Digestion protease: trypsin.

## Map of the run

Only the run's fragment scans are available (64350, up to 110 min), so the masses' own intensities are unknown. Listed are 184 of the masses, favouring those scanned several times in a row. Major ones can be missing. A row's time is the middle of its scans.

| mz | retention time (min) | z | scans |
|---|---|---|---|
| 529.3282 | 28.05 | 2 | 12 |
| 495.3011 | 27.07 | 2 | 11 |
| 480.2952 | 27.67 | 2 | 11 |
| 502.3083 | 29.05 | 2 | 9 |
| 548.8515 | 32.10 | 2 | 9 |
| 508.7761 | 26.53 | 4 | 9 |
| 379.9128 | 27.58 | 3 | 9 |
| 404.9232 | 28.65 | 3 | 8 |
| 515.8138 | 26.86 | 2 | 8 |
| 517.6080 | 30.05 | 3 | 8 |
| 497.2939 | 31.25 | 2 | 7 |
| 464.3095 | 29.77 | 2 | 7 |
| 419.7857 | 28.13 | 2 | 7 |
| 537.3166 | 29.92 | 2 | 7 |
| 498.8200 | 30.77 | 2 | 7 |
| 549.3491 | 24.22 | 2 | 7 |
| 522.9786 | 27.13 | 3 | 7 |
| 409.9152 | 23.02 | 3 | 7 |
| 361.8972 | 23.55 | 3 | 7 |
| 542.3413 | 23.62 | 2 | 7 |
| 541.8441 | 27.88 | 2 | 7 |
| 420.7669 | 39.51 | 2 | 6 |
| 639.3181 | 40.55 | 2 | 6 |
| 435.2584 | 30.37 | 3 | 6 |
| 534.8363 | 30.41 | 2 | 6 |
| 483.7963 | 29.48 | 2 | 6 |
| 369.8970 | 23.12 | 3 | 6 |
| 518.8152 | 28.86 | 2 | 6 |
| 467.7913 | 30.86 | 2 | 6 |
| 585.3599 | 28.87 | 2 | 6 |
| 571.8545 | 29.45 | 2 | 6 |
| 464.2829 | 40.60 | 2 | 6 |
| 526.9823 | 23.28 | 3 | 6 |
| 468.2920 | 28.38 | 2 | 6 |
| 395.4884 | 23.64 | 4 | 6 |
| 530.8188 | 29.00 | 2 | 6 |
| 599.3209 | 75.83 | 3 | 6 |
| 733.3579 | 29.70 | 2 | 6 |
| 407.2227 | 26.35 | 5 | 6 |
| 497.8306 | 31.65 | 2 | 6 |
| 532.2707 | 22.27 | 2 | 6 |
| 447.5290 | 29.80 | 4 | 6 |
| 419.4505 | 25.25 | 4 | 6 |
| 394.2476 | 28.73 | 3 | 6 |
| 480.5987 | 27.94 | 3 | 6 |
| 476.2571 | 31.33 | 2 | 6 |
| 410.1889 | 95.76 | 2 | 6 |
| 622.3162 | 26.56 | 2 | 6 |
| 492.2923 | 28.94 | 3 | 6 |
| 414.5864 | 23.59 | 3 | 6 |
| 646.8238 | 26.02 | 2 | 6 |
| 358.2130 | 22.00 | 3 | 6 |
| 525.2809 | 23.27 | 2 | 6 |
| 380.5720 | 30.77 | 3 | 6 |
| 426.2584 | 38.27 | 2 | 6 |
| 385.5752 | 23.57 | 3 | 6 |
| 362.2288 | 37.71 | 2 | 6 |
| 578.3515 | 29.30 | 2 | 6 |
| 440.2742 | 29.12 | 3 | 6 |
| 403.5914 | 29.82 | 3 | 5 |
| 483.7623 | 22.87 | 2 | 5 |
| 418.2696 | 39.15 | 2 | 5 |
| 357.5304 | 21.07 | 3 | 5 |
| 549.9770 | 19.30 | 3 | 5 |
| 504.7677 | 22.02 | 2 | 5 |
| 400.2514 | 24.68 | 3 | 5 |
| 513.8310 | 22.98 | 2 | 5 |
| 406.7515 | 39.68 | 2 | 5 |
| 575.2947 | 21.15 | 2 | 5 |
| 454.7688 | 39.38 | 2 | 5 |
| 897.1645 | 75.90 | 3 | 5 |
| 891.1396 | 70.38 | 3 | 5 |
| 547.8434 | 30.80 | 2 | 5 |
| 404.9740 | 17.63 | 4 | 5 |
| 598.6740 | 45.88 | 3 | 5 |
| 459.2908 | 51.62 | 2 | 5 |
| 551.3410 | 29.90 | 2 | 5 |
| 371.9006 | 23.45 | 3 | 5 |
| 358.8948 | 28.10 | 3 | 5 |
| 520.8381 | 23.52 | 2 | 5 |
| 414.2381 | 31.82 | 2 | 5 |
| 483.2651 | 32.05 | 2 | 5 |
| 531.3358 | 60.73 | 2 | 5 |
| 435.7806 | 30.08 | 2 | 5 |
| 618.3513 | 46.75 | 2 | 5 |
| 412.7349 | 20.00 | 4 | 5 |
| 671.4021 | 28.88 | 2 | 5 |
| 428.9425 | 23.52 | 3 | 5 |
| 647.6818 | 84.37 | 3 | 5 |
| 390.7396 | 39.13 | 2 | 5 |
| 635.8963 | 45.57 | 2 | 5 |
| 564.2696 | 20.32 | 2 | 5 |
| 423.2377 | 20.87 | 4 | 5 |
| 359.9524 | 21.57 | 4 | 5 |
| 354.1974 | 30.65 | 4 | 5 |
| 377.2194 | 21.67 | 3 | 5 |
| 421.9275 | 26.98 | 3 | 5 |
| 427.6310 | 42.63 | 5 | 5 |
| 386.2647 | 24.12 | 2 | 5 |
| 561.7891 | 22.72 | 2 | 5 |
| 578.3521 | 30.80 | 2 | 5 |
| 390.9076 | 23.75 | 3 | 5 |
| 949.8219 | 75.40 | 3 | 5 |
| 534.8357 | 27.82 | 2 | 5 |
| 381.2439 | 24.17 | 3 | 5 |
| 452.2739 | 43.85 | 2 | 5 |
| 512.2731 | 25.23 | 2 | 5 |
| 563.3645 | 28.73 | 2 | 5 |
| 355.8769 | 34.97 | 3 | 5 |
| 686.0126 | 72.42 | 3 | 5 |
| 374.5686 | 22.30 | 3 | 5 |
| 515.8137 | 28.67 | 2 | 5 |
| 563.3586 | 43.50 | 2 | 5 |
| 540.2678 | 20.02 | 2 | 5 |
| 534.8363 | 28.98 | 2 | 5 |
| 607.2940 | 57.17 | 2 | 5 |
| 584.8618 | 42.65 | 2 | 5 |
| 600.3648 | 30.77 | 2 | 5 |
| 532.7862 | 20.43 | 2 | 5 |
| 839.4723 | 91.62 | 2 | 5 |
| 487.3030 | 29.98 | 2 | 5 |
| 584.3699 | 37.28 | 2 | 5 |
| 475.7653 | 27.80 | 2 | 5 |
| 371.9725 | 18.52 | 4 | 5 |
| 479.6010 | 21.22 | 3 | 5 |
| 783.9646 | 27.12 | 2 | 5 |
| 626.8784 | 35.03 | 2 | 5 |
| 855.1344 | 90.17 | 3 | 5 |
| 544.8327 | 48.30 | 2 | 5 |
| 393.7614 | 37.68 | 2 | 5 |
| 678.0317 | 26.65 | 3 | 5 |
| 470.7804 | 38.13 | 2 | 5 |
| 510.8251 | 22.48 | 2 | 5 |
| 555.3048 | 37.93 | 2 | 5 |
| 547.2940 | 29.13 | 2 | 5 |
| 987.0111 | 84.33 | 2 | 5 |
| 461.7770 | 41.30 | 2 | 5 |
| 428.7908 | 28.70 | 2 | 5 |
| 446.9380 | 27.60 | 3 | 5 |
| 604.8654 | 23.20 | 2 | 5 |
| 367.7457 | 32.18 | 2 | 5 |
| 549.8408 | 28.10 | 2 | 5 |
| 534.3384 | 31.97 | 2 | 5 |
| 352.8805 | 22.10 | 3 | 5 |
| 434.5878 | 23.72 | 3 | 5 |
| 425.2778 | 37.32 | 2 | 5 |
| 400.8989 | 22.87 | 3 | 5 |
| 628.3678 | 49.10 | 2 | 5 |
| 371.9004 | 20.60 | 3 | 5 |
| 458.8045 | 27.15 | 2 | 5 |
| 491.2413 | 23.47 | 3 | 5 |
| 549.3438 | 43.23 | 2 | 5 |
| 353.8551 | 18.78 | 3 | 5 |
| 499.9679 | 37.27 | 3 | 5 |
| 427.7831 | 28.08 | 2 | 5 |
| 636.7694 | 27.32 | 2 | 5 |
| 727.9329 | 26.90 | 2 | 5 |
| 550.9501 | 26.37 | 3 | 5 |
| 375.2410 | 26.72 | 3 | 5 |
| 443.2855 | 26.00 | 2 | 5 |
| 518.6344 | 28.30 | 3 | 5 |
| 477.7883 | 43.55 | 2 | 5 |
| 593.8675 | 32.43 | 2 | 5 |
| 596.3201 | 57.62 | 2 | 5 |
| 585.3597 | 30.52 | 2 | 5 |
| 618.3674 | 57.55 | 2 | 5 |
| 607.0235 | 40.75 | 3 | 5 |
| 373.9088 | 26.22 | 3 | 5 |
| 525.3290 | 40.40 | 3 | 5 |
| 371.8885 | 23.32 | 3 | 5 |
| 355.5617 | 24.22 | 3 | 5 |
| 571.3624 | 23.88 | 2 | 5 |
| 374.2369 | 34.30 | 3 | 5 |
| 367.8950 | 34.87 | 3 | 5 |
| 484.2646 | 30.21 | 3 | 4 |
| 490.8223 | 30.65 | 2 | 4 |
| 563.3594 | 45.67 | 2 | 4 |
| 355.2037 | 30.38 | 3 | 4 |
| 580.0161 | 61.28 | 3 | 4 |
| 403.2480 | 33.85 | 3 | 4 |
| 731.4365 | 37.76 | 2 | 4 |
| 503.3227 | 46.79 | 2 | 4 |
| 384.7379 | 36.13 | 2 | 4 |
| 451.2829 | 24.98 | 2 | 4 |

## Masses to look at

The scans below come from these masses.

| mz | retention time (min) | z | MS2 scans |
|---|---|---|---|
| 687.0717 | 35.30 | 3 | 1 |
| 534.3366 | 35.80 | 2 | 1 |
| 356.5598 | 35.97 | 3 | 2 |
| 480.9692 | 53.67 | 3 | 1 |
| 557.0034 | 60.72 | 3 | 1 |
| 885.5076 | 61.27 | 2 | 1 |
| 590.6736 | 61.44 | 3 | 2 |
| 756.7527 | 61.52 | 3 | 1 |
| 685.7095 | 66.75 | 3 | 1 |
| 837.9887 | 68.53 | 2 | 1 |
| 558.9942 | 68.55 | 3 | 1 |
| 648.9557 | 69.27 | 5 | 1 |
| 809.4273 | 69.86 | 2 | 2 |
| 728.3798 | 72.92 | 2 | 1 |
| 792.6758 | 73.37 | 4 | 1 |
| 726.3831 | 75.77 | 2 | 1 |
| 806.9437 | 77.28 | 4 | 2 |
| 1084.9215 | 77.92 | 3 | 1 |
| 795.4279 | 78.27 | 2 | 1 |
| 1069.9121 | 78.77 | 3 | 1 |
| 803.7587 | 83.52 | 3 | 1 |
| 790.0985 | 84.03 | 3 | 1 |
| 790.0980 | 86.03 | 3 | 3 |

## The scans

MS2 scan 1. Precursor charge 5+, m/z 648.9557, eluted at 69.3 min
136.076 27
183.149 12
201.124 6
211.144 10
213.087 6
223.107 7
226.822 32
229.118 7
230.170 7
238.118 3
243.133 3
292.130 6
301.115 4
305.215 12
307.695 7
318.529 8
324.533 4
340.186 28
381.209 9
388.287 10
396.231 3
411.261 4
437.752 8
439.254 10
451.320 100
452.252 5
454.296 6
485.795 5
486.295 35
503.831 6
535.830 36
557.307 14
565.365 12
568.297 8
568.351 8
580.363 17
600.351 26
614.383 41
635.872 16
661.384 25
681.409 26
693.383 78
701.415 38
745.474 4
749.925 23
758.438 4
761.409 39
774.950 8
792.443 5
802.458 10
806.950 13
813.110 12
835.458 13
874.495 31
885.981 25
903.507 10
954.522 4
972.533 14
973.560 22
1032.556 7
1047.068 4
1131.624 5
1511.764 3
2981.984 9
Top hit: [+304.2071]-M[+15.9949]SK[+304.2071]VEADLNGTPIEVETTSYK[+304.2071], probability 99%
Ion assignments: y1 451.320, y2 614.383, y2^2 307.695, y3 701.415, y4 802.458, y5 903.507, y6 1032.556, y7 1131.624, b1 452.252, b3^2 486.295, b4^2 535.830, b5^2 600.351, b6^2 635.872, b7^2 693.383, b8^2 749.925, b9^2 806.950, b10^2 835.458, b11^2 885.981, y7-H2O^2 557.307, int(PI-CO) 183.149, int(VE-CO) 201.124, int(PI) 211.144, int(VE) 229.118, int(IE) 243.133, int(PIE) 340.186, int(PIEV) 439.254, int(PIEVE) 568.297, Y immonium 136.076, intact tag 305.215

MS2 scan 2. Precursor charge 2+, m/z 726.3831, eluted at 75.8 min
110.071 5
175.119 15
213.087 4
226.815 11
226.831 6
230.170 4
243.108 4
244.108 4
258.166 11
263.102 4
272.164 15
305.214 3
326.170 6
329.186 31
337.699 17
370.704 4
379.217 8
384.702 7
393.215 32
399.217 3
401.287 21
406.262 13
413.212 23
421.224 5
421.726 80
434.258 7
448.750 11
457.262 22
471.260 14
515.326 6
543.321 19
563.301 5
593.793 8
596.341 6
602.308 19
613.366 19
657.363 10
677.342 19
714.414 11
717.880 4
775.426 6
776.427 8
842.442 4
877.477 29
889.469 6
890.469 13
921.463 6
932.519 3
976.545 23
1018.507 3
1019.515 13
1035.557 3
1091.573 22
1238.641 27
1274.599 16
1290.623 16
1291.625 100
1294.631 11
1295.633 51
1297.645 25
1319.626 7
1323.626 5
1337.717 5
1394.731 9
Top hit: [+304.2071]-EENPFLGWR, probability 90%
Ion assignments: y1 175.119, y6 775.426, y7 889.469, y8 1018.507, b1 434.258, b2 563.301, b3 677.342, b5 921.463, b7 1091.573, a1 406.262, precursor-NH3^2 717.880, intact tag 305.214
Likely co-fragmented peptide: [+304.2071]-THNQGVFDVYTPDILR (3+), giving y3 401.287, b2 543.321, y5 613.366, b3 657.363, y6 714.414, b5 842.442, y7 877.477, y8 976.545, y10 1238.641, y11 1337.717, y12 1394.731

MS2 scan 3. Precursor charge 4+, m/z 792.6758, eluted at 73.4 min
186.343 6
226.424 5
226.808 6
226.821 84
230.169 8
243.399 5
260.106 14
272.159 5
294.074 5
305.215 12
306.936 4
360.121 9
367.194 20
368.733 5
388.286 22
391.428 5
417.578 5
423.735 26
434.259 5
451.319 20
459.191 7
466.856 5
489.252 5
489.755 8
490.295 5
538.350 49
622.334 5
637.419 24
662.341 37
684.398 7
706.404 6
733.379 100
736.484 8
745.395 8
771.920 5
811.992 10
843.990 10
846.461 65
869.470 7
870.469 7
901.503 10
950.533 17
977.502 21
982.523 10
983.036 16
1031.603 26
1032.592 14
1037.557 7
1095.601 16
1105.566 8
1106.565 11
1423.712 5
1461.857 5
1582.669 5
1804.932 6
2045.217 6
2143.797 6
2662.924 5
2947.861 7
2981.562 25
Top hit: [+304.2071]-NAGDAIMQVYDGTK[+304.2071]PM[+15.9949]DVVSK[+304.2071], probability 99%
Ion assignments: y1 451.319, y2 538.350, y3 637.419, y4 736.484, y7 1095.601, b2 490.295, b4 662.341, b5 733.379, b6 846.461, b7 977.502, b8 1105.566, y7-CH4SO 1031.603, int(MQ) 260.106, int(PM[+15.9949]D) 360.121, int(PM[+15.9949]DV) 459.191, int(DGTK[+304.2071]) 706.404, intact tag 305.215, b8 13C 1106.565

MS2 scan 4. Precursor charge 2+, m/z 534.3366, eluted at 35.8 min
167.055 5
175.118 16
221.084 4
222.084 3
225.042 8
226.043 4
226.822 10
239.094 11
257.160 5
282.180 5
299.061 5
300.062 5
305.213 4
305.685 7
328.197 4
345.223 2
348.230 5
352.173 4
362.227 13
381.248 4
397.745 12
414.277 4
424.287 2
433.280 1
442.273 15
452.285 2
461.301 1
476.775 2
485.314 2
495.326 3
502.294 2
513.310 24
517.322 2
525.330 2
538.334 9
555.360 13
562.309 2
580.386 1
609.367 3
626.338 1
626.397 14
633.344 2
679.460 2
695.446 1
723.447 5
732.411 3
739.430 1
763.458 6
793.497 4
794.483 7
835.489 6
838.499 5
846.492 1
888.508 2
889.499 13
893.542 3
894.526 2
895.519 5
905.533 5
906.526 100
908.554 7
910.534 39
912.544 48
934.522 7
Top hit: [+304.2071]-HAPLAVR, probability 95%
Ion assignments: y1 175.118, y3 345.223, y5 555.360, y6 626.397, b1 442.273, b2 513.310, b4 723.447, b4^2 362.227, b5 794.483, b5^2 397.745, b6 893.542, y2-NH3 257.160, y3-NH3 328.197, y5-NH3 538.334, y6-NH3 609.367, a1 414.277, a2 485.314, a4 695.446, precursor-H2O^2 525.330, int(APL) 282.180, int(PLAV) 381.248, intact tag 305.213

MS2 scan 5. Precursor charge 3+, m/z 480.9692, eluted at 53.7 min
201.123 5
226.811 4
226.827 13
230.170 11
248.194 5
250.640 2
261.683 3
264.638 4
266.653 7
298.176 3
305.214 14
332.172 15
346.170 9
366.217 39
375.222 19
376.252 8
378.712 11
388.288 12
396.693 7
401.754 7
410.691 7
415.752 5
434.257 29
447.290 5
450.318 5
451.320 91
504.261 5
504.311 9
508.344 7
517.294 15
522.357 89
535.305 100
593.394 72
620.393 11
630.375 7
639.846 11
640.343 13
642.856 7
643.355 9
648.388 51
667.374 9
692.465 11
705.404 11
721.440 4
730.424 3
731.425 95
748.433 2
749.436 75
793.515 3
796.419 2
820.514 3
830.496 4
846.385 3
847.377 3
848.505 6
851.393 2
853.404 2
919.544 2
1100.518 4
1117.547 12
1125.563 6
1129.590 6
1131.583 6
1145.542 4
Top hit: [+304.2071]-ETITVAAK[+304.2071], probability 99%
Ion assignments: y1 451.320, y2 522.357, y2^2 261.683, y3 593.394, y4 692.465, y5 793.515, b1 434.257, b2 535.305, b3 648.388, b4 749.436, b5 848.505, b6 919.544, b2-H2O 517.294, b3-H2O 630.375, b4-H2O 731.425, b5-H2O 830.496, a3 620.393, a4 721.440, a5 820.514, int(TV) 201.123, intact tag 305.214

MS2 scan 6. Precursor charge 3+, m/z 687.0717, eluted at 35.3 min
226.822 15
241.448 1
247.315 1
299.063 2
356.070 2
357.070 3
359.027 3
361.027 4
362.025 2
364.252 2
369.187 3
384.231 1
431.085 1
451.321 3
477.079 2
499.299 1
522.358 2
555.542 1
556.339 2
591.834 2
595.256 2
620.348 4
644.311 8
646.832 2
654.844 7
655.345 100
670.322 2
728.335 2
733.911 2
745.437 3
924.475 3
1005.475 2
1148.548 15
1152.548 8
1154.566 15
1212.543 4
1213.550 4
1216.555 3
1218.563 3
Top hit: [+304.2071]-RAHSVAAQGGINAAK[+304.2071], probability 90%
Ion assignments: y1 451.321, y2 522.358, b7^2 499.299, b9^2 591.834, b10^2 620.348, b12^2 733.911

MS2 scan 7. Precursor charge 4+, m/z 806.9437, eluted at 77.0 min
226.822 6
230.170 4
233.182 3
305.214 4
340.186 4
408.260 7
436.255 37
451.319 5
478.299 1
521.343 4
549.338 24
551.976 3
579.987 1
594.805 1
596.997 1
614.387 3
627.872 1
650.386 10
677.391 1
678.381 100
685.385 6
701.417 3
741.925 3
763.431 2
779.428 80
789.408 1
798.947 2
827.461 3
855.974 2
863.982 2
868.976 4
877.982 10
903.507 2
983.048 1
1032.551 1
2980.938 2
Against scan 1, this peptide measures about 16.00 Da lighter. Recurring here: scan 1's y1, y2, y3, y5 and y6. Shifted by that mass, divided by the ion's charge: that scan's b1 to 436.255, b3^2 to 478.299, b6^2 to 627.872, b7^2 to 685.385, b8^2 to 741.925.
Top hit: [+304.2071]-MSK[+304.2071]VEADLNGTPIEVETTSYK[+304.2071], probability 99%
Ion assignments: y1 451.319, y2 614.387, y3 701.417, y5 903.507, y6 1032.551, b1 436.255, b3^2 478.299, b6^2 627.872, b7^2 685.385, b8^2 741.925, b9^2 798.947, b10^2 827.461, b11^2 877.982, b13^2 983.048, y9-H2O^2 678.381, b11-H2O^2 868.976, a1 408.260, int(PIE) 340.186, intact tag 305.214

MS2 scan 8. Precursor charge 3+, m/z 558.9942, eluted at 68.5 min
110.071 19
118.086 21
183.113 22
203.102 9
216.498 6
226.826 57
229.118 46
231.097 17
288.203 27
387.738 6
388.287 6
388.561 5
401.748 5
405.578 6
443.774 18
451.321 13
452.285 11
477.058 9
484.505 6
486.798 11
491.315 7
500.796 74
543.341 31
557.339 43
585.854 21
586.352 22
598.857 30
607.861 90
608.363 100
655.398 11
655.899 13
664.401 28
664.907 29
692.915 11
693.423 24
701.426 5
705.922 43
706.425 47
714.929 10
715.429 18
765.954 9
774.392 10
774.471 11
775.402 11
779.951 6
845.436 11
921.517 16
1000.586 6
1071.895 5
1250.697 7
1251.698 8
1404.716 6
Top hit: [+304.2071]-SRLPQNITLTEV, probability 99%
Ion assignments: y1 118.086, b5^2 443.774, b6 1000.586, b6^2 500.796, b7^2 557.339, b8^2 607.861, b9^2 664.401, b10^2 714.929, y2-H2O 229.118, b8-H2O^2 598.857, b9-H2O^2 655.398, b10-H2O^2 705.922, int(TE-CO) 203.102, int(TE) 231.097, b8^2 13C 608.363, b9-H2O^2 13C 655.899, b9^2 13C 664.907, b10-H2O^2 13C 706.425

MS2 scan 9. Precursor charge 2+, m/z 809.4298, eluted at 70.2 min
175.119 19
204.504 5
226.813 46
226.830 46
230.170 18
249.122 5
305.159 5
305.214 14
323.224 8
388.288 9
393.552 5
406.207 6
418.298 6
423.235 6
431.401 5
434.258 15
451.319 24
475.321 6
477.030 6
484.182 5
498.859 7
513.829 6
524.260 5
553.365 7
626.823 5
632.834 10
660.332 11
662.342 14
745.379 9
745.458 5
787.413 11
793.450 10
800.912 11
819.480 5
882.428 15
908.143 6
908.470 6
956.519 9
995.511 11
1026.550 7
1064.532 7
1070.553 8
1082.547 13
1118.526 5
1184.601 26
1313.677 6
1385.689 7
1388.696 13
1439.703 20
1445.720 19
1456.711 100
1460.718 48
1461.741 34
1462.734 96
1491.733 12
Top hit: [+304.2071]-ENNYGLSITFR, probability 99%
Ion assignments: y1 175.119, y3 423.235, y7 793.450, y8 956.519, y9 1070.553, y10 1184.601, b1 434.258, b3 662.342, b5 882.428, b6 995.511, b7 1082.547, y2-NH3 305.159, y3-NH3 406.207, b7-H2O 1064.532, precursor-NH3^2 800.912, intact tag 305.214

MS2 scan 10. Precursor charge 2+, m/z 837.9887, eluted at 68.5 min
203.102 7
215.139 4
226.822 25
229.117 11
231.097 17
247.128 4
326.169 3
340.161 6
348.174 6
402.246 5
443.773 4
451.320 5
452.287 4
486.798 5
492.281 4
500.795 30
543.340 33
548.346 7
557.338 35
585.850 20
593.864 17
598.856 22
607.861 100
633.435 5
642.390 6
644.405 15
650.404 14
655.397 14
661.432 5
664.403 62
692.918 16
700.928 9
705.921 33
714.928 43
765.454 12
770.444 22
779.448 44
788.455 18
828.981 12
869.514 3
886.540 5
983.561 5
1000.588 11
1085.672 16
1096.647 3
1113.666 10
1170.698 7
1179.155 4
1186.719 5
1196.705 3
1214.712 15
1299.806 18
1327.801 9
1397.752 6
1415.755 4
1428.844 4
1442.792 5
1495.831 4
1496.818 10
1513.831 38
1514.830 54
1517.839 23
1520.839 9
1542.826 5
The same neutral mass as scan 8, in a different charge state and at about the same time. Recurring here: that scan's b6, b6^2, b7^2, b8^2, b9^2 and b10^2.
Top hit: [+304.2071]-SRLPQNITLTEV, probability 99%
Ion assignments: y2 247.128, y3 348.174, b2 548.346, b3 661.432, b5 886.540, b6 1000.588, b6^2 500.795, b7 1113.666, b7^2 557.338, b8 1214.712, b8^2 607.861, b9 1327.801, b9^2 664.403, b10 1428.844, b10^2 714.928, b11^2 779.448, y2-H2O 229.117, b3-NH3 644.405, b5-NH3 869.514, b6-NH3 983.561, b6-NH3^2 492.281, b7-NH3 1096.647, b8-H2O 1196.705, b8-H2O^2 598.856, b9-H2O^2 655.397, b10-H2O^2 705.921, b11-H2O^2 770.444, a3 633.435, a7 1085.672, a8 1186.719, a9 1299.806, precursor-H2O^2 828.981, int(TE-CO) 203.102, int(IT) 215.139, int(TE) 231.097, int(PQN) 340.161

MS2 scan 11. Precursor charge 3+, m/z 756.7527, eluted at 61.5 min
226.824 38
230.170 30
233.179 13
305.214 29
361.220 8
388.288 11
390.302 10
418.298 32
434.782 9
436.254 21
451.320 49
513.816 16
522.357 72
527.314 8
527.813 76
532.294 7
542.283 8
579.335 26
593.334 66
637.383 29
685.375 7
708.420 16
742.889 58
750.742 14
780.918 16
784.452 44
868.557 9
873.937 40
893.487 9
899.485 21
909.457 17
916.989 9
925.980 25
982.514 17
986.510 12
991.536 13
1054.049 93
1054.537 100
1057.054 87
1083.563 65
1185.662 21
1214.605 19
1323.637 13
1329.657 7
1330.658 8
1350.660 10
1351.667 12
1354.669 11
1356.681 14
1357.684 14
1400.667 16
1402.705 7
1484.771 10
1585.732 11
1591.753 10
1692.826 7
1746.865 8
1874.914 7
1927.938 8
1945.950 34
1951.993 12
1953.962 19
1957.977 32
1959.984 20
Top hit: [+304.2071]-IPNYRDLTPADEQK[+304.2071], probability 90%
Ion assignments: y1 451.320, y3 708.420, y6 991.536, y13^2 925.980, b1 418.298, b6^2 532.294, b11^2 780.918, a1 390.302, precursor-H2O^3 750.742, intact tag 305.214
Likely co-fragmented peptide: [+304.2071]-MK[+304.2071]GEMPSDFDAK[+304.2071] (3+), giving y2 522.357, y3 637.383, y4 784.452, b2 868.557, y6 986.510, y7 1083.563, b5 1185.662, y8 1214.605, y10 1400.667, b8 1484.771, b10 1746.865

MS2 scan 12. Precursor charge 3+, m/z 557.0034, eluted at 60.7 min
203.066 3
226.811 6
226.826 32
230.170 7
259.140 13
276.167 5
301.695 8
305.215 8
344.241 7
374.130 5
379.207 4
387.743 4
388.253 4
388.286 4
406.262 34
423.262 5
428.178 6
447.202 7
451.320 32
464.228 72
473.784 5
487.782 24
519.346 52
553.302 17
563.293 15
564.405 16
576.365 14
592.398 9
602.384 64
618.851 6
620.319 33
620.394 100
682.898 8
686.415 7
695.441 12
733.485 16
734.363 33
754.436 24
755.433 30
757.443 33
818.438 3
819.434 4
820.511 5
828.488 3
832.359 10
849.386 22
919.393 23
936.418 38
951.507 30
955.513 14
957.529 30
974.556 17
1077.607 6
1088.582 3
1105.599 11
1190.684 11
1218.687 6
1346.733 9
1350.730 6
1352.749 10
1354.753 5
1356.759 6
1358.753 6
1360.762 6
Top hit: [+304.2071]-REIAAEMLK[+304.2071], probability 99%
Ion assignments: y1 451.320, y2 564.405, y3 695.441, b4^2 387.743, b5^2 423.262, b6 974.556, b6^2 487.782, b7 1105.599, b7^2 553.302, b8 1218.687, y8-H2O 1190.684, b3-NH3 686.415, b5-NH3 828.488, b6-NH3 957.529, b7-NH3 1088.582, a7 1077.607, intact tag 305.215

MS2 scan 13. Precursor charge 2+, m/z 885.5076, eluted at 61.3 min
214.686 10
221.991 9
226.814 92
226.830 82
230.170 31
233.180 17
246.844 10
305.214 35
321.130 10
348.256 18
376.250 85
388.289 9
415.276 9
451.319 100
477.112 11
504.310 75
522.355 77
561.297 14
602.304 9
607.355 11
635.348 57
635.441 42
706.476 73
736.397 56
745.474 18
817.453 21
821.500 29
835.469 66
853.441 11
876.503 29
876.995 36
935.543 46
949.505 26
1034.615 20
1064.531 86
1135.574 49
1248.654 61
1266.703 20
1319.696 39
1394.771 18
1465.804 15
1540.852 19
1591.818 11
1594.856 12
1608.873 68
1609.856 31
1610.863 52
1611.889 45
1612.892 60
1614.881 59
Top hit: [+304.2071]-AQMTVNDALAK[+304.2071], probability 99%
Ion assignments: y1 451.319, y2 522.355, y3 635.441, y4 706.476, y5 821.500, y6 935.543, y7 1034.615, y9 1266.703, y10 1394.771, b1 376.250, b2 504.310, b3 635.348, b4 736.397, b5 835.469, b6 949.505, b7 1064.531, b8 1135.574, b9 1248.654, b10 1319.696, b5-H2O 817.453, a1 348.256, a3 607.355, precursor-H2O^2 876.503, precursor-NH3^2 876.995, intact tag 305.214

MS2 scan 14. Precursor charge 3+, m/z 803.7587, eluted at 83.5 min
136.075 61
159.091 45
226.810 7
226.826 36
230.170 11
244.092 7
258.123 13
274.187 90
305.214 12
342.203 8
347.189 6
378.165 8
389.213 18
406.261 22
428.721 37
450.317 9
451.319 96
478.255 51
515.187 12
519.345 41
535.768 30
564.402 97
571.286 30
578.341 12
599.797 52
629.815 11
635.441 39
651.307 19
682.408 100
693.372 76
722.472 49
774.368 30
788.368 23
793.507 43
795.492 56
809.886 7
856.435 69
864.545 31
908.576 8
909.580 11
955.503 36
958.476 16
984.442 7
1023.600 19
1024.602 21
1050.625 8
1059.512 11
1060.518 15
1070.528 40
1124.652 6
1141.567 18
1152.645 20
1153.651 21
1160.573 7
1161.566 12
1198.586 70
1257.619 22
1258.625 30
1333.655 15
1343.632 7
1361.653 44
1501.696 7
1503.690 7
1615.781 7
Top hit: [+304.2071]-TLYILDEPTTGLHFDDVR, probability 99%
Ion assignments: y2 274.187, y3 389.213, y5 651.307, y6 788.368, y8 958.476, y9 1059.512, y10 1160.573, y11 1257.619, y13 1501.696, b1 406.261, b2 519.345, b3 682.408, b4 795.492, b5 908.576, b6 1023.600, b7 1152.645, a7 1124.652, int(ILD) 342.203, int(HFDD) 515.187, Y immonium 136.075, intact tag 305.214, b6 13C 1024.602, y9 13C 1060.518, b7 13C 1153.651, y11 13C 1258.625

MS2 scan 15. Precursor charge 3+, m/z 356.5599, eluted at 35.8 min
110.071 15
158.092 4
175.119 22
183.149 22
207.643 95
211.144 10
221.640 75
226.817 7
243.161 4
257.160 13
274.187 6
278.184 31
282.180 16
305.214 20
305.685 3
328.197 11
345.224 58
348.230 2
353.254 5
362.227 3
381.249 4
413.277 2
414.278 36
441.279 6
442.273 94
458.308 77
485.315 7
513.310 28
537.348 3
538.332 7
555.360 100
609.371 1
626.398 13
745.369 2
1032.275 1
Same neutral mass as scan 4, in a different charge state and at about the same time. The peaks in common include scan 4's b1, b2, b4^2, y1, y3, y5 and y6.
Top hit: [+304.2071]-HAPLAVR, probability 99%
Ion assignments: y1 175.119, y2 274.187, y3 345.224, y4 458.308, y5 555.360, y5^2 278.184, y6 626.398, b1 442.273, b1^2 221.640, b2 513.310, b2^2 257.160, b3^2 305.685, b4^2 362.227, y1-NH3 158.092, y3-NH3 328.197, y4-NH3 441.279, y5-NH3 538.332, y6-NH3 609.371, a1 414.278, a2 485.315, int(PL-CO) 183.149, int(PL) 211.144, int(APL) 282.180, int(PLAV) 381.249, H immonium 110.071, intact tag 305.214

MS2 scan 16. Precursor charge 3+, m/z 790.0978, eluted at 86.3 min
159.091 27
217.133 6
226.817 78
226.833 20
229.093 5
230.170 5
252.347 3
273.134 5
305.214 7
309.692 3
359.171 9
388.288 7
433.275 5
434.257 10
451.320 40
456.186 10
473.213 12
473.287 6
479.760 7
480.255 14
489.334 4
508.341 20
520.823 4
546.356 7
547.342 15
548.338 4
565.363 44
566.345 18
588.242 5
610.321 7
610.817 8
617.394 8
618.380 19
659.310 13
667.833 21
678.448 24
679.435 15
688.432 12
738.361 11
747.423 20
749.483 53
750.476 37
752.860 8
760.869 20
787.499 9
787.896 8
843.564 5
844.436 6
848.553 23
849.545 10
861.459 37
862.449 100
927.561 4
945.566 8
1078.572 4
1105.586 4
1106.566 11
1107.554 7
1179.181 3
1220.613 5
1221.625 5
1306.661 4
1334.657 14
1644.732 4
Top hit: [+304.2071]-Q[+0.9840]LAEDPFNNWVALNK[+304.2071], probability 95%
Ion assignments: y1 451.320, y2 565.363, y3 678.448, y4 749.483, y5 848.553, b1 434.257, b2 547.342, b3 618.380, b4 747.423, b5 862.449, b7 1106.566, b8 1220.613, b9 1334.657, y2-NH3 548.338, b5-H2O 844.436, a7 1078.572, a9 1306.661, int(NN) 229.093, int(PFN) 359.171, int(PFNN) 473.213, W immonium 159.091, intact tag 305.214, b8 13C 1221.625

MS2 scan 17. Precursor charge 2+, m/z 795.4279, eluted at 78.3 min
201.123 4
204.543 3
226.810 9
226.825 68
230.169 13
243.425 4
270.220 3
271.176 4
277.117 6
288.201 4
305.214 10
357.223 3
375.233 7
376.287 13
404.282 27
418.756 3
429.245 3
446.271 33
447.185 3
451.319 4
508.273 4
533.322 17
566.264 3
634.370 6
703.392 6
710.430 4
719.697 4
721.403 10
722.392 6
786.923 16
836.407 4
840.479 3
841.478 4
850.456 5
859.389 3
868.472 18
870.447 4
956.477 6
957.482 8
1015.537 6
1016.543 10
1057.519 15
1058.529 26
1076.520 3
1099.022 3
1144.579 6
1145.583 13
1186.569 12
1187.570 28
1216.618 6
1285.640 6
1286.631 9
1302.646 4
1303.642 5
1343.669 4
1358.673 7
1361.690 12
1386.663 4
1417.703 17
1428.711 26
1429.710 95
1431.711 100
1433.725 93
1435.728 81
Top hit: [+304.2071]-VETSFFEASLR, probability 99%
Ion assignments: y2 288.201, y3 375.233, y4 446.271, y8 956.477, y9 1057.519, y10 1186.569, b1 404.282, b2 533.322, b3 634.370, b4 721.403, b5 868.472, b6 1015.537, b7 1144.579, b9 1302.646, y2-NH3 271.176, y3-H2O 357.223, y4-NH3 429.245, b4-H2O 703.392, b5-H2O 850.456, a1 376.287, a5 840.479, intact tag 305.214, b9 13C 1303.642

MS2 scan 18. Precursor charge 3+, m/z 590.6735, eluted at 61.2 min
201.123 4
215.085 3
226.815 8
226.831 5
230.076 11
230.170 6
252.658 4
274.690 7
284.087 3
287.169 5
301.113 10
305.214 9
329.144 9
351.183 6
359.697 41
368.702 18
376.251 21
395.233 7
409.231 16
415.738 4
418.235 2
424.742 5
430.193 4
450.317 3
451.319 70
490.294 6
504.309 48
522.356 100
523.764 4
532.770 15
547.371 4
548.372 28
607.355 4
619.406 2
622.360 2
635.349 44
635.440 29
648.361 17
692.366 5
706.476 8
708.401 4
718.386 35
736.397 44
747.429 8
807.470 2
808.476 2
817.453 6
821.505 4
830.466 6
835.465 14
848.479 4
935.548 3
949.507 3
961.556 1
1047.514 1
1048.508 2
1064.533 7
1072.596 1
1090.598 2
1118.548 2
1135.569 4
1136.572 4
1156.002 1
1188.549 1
The same neutral mass as scan 13, in a different charge state and at about the same time. Shared peaks include that scan's b7, b8, y1, y2, y3, y4, y5 and y6.
Top hit: [+304.2071]-AQMTVNDALAK[+304.2071], probability 99%
Ion assignments: y1 451.319, y2 522.356, y3 635.440, y4 706.476, y5 821.505, y6 935.548, b1 376.251, b2 504.309, b3 635.349, b4 736.397, b5 835.465, b6 949.507, b7 1064.533, b8 1135.569, b4-H2O 718.386, b5-H2O 817.453, b7-NH3 1047.514, b8-NH3 1118.548, a3 607.355, a4 708.401, a5 807.470, int(TV) 201.123, int(ND) 230.076, int(NDA) 301.113, int(VND) 329.144, int(TVND) 430.193, intact tag 305.214, b8 13C 1136.572
Likely co-fragmented peptide: [+304.2071]-ANTGVTLEPINSQNAPK[+304.2071] (4+), giving b2 490.294, y2 548.372, y3 619.406, b4 648.361, b5 747.429, b6 848.479, b7 961.556, b8 1090.598

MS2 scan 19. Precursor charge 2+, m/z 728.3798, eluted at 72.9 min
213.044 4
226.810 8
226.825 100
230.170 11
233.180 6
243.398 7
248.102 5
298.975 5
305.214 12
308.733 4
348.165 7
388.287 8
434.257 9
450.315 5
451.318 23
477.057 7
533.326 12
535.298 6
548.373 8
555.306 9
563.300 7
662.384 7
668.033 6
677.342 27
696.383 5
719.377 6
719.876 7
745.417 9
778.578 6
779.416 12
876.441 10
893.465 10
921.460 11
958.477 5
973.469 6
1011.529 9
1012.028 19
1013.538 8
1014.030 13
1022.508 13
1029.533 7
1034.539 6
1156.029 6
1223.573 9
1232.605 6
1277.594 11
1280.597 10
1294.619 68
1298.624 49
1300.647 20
Relative to scan 2, this peptide measures about 3.99 Da heavier. Recurring here: that scan's b1, b2, b3 and b5. Shifted by that mass: that scan's y6 to 779.416, y7 to 893.465, y8 to 1022.508.
Top hit: [+304.2071]-EENPFLGW[+3.9949]R, probability 85%
Ion assignments: y4 535.298, y6 779.416, y7 893.465, y8 1022.508, b1 434.257, b2 563.300, b3 677.342, b5 921.460, b6 1034.539, y2-NH3 348.165, y7-NH3 876.441, precursor-H2O^2 719.377, precursor-NH3^2 719.876, intact tag 305.214

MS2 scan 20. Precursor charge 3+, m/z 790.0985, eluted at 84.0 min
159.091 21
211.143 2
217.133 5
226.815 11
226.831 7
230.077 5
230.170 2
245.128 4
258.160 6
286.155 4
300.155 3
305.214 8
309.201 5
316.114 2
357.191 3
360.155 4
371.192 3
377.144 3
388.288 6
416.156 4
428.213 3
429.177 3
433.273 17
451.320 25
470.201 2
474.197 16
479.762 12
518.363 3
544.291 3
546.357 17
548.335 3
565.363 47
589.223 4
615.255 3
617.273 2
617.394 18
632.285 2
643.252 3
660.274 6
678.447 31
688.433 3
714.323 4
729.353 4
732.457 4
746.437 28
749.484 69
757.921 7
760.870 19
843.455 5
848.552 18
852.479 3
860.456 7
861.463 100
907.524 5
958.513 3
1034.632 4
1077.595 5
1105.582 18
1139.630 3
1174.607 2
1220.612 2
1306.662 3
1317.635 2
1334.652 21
Same precursor as scan 16, but 2 min earlier. A modification may sit on another residue here, which would move the fragments between the two sites. Recurring here: scan 16's b8, b9, y1, y2, y3, y4 and y5.
Top hit: [+304.2071]-QLAEDPFN[+0.9840]NWVALNK[+304.2071], probability 80%; [+304.2071]-QLAEDPFNN[+0.9840]WVALNK[+304.2071], probability 15%
The fragments leave the site open.
Ion assignments (top candidate): y1 451.320, y2 565.363, y3 678.447, y4 749.484, y5 848.552, y6 1034.632, b1 433.273, b2 546.357, b3 617.394, b4 746.437, b5 861.463, b6 958.513, b7 1105.582, b8 1220.612, b9 1334.652, y2-NH3 548.335, y4-NH3 732.457, b5-H2O 843.455, b9-NH3 1317.635, a2 518.363, a7 1077.595, a9 1306.662, int(PF-CO) 217.133, int(N[+0.9840]N) 230.077, int(PF) 245.128, int(WV-CO) 258.160, int(WV) 286.155, int(AED) 316.114, int(WVA) 357.191, int(DPF) 360.155, int(FN[+0.9840]N) 377.144, int(N[+0.9840]NW) 416.156, int(PFN[+0.9840]N) 474.197, int(PFN[+0.9840]NW) 660.274, W immonium 159.091, intact tag 305.214

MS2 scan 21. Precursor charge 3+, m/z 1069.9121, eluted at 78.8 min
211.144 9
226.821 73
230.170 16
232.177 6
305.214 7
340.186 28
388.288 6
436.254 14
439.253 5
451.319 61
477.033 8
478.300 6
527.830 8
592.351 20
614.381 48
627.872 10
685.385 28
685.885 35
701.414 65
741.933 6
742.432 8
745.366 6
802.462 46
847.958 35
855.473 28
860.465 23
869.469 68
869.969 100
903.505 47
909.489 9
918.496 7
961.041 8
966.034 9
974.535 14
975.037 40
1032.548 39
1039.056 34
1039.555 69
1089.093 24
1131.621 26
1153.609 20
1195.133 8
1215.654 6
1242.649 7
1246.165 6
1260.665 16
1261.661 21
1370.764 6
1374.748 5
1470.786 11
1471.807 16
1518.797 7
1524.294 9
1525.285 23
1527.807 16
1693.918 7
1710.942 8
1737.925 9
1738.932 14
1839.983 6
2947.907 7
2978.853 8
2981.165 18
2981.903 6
Against scan 7, the neutral mass is about 17.03 Da lighter. Shared peaks include that scan's b6^2, b7^2, b8^2, y1, y2, y3, y5 and y6. Shifted by that mass, divided by the ion's charge: that scan's b11^2 to 869.469, b13^2 to 974.535.
Top hit: [+304.2071]-MSK[+304.2071]VEADLN[-17.0265]GTPIEVETTSYK[+304.2071], probability 70%
Ion assignments: y1 451.319, y2 614.381, y3 701.414, y4 802.462, y5 903.505, y6 1032.548, y7 1131.621, y8 1260.665, y10 1470.786, b1 436.254, b3^2 478.300, b4^2 527.830, b5^2 592.351, b6^2 627.872, b7^2 685.385, b8^2 741.933, b11 1737.925, b11^2 869.469, b13^2 974.535, b14^2 1039.056, y8-H2O 1242.649, b11-H2O^2 860.465, b12-NH3^2 909.489, b13-NH3^2 966.034, b17-NH3^2 1195.133, int(PI) 211.144, int(PIE) 340.186, int(PIEV) 439.253, intact tag 305.214, b7^2 13C 685.885, b8^2 13C 742.432, b11^2 13C 869.969, b14^2 13C 1039.555, y8 13C 1261.661, b11 13C 1738.932

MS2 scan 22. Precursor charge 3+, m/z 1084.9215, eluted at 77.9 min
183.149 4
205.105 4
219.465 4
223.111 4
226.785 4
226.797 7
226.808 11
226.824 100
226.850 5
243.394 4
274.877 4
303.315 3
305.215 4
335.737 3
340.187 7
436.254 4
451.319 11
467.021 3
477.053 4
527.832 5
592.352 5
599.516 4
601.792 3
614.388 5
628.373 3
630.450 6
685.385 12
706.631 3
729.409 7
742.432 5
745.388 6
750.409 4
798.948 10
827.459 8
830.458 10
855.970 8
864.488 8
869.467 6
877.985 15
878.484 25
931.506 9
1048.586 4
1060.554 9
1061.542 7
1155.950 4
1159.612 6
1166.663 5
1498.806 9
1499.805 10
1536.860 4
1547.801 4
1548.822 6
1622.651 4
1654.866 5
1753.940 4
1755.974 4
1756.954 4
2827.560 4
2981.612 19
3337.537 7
Compared with scan 7, the neutral mass is about 28.00 Da heavier. Recurring here: scan 7's b1, b7^2, b9^2, b10^2, b11^2, y1 and y2. Moved by the same mass: that scan's y3 to 729.409, y5 to 931.506, y6 to 1060.554.
Top hit: [+304.2071]-MSK[+304.2071]VEADLNGTPIEVETTS[+27.9949]YK[+304.2071], probability 90%
Ion assignments: y1 451.319, y2 614.388, y3 729.409, y4 830.458, y5 931.506, y6 1060.554, y7 1159.612, y10 1498.806, b1 436.254, b4^2 527.832, b5^2 592.352, b7^2 685.385, b9^2 798.948, b10^2 827.459, b11^2 877.985, b5-NH3 1166.663, b11-NH3^2 869.467, int(PIE) 340.187, intact tag 305.215, b11^2 13C 878.484, y10 13C 1499.805

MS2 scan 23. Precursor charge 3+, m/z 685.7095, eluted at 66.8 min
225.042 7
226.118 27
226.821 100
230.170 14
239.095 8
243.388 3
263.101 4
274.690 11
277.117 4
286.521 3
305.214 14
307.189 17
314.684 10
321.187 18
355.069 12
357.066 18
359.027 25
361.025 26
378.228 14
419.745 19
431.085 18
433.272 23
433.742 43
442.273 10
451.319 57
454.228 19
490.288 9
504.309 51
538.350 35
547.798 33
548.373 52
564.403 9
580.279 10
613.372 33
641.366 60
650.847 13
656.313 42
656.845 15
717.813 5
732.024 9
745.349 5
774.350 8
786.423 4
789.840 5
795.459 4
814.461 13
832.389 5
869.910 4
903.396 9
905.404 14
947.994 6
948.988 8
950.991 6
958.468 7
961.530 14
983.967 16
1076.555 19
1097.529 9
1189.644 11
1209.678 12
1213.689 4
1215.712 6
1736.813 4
Top hit: [+304.2071]-QAHPQIDFEFSK[+304.2071], probability 99%
Ion assignments: y1 451.319, y2 538.350, y4 814.461, y5 961.530, y6 1076.555, y7 1189.644, b1 433.272, b2 504.309, b3 641.366, b3^2 321.187, b5^2 433.742, b6^2 490.288, b7^2 547.798, a3 613.372, int(PQID) 454.228, intact tag 305.214

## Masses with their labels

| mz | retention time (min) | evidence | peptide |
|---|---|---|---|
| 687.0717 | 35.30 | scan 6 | [+304.2071]-RAHSVAAQGGINAAK[+304.2071] |
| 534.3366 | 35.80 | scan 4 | [+304.2071]-HAPLAVR |
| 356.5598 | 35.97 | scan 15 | [+304.2071]-HAPLAVR |
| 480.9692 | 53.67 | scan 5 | [+304.2071]-ETITVAAK[+304.2071] |
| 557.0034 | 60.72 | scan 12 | [+304.2071]-REIAAEMLK[+304.2071] |
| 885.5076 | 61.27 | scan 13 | [+304.2071]-AQMTVNDALAK[+304.2071] |
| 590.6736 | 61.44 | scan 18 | [+304.2071]-AQMTVNDALAK[+304.2071] |
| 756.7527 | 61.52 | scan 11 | [+304.2071]-IPNYRDLTPADEQK[+304.2071] |
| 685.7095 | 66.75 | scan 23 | [+304.2071]-QAHPQIDFEFSK[+304.2071] |
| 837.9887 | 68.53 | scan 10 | [+304.2071]-SRLPQNITLTEV |
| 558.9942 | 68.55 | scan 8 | [+304.2071]-SRLPQNITLTEV |
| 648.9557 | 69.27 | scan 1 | [+304.2071]-M[+15.9949]SK[+304.2071]VEADLNGTPIEVETTSYK[+304.2071] |
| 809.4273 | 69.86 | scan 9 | [+304.2071]-ENNYGLSITFR |
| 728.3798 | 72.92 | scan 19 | [+304.2071]-EENPFLGW[+3.9949]R |
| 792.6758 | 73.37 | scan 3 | [+304.2071]-NAGDAIMQVYDGTK[+304.2071]PM[+15.9949]DVVSK[+304.2071] |
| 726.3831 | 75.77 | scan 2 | [+304.2071]-EENPFLGWR |
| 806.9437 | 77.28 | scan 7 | [+304.2071]-MSK[+304.2071]VEADLNGTPIEVETTSYK[+304.2071] |
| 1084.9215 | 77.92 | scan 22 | [+304.2071]-MSK[+304.2071]VEADLNGTPIEVETTS[+27.9949]YK[+304.2071] |
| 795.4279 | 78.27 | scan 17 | [+304.2071]-VETSFFEASLR |
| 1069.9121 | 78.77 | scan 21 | [+304.2071]-MSK[+304.2071]VEADLN[-17.0265]GTPIEVETTSYK[+304.2071] (uncertain) |
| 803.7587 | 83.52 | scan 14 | [+304.2071]-TLYILDEPTTGLHFDDVR |
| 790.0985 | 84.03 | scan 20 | [+304.2071]-QLAEDPFN[+0.9840]NWVALNK[+304.2071] (site uncertain) |
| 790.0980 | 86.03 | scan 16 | [+304.2071]-Q[+0.9840]LAEDPFNNWVALNK[+304.2071] |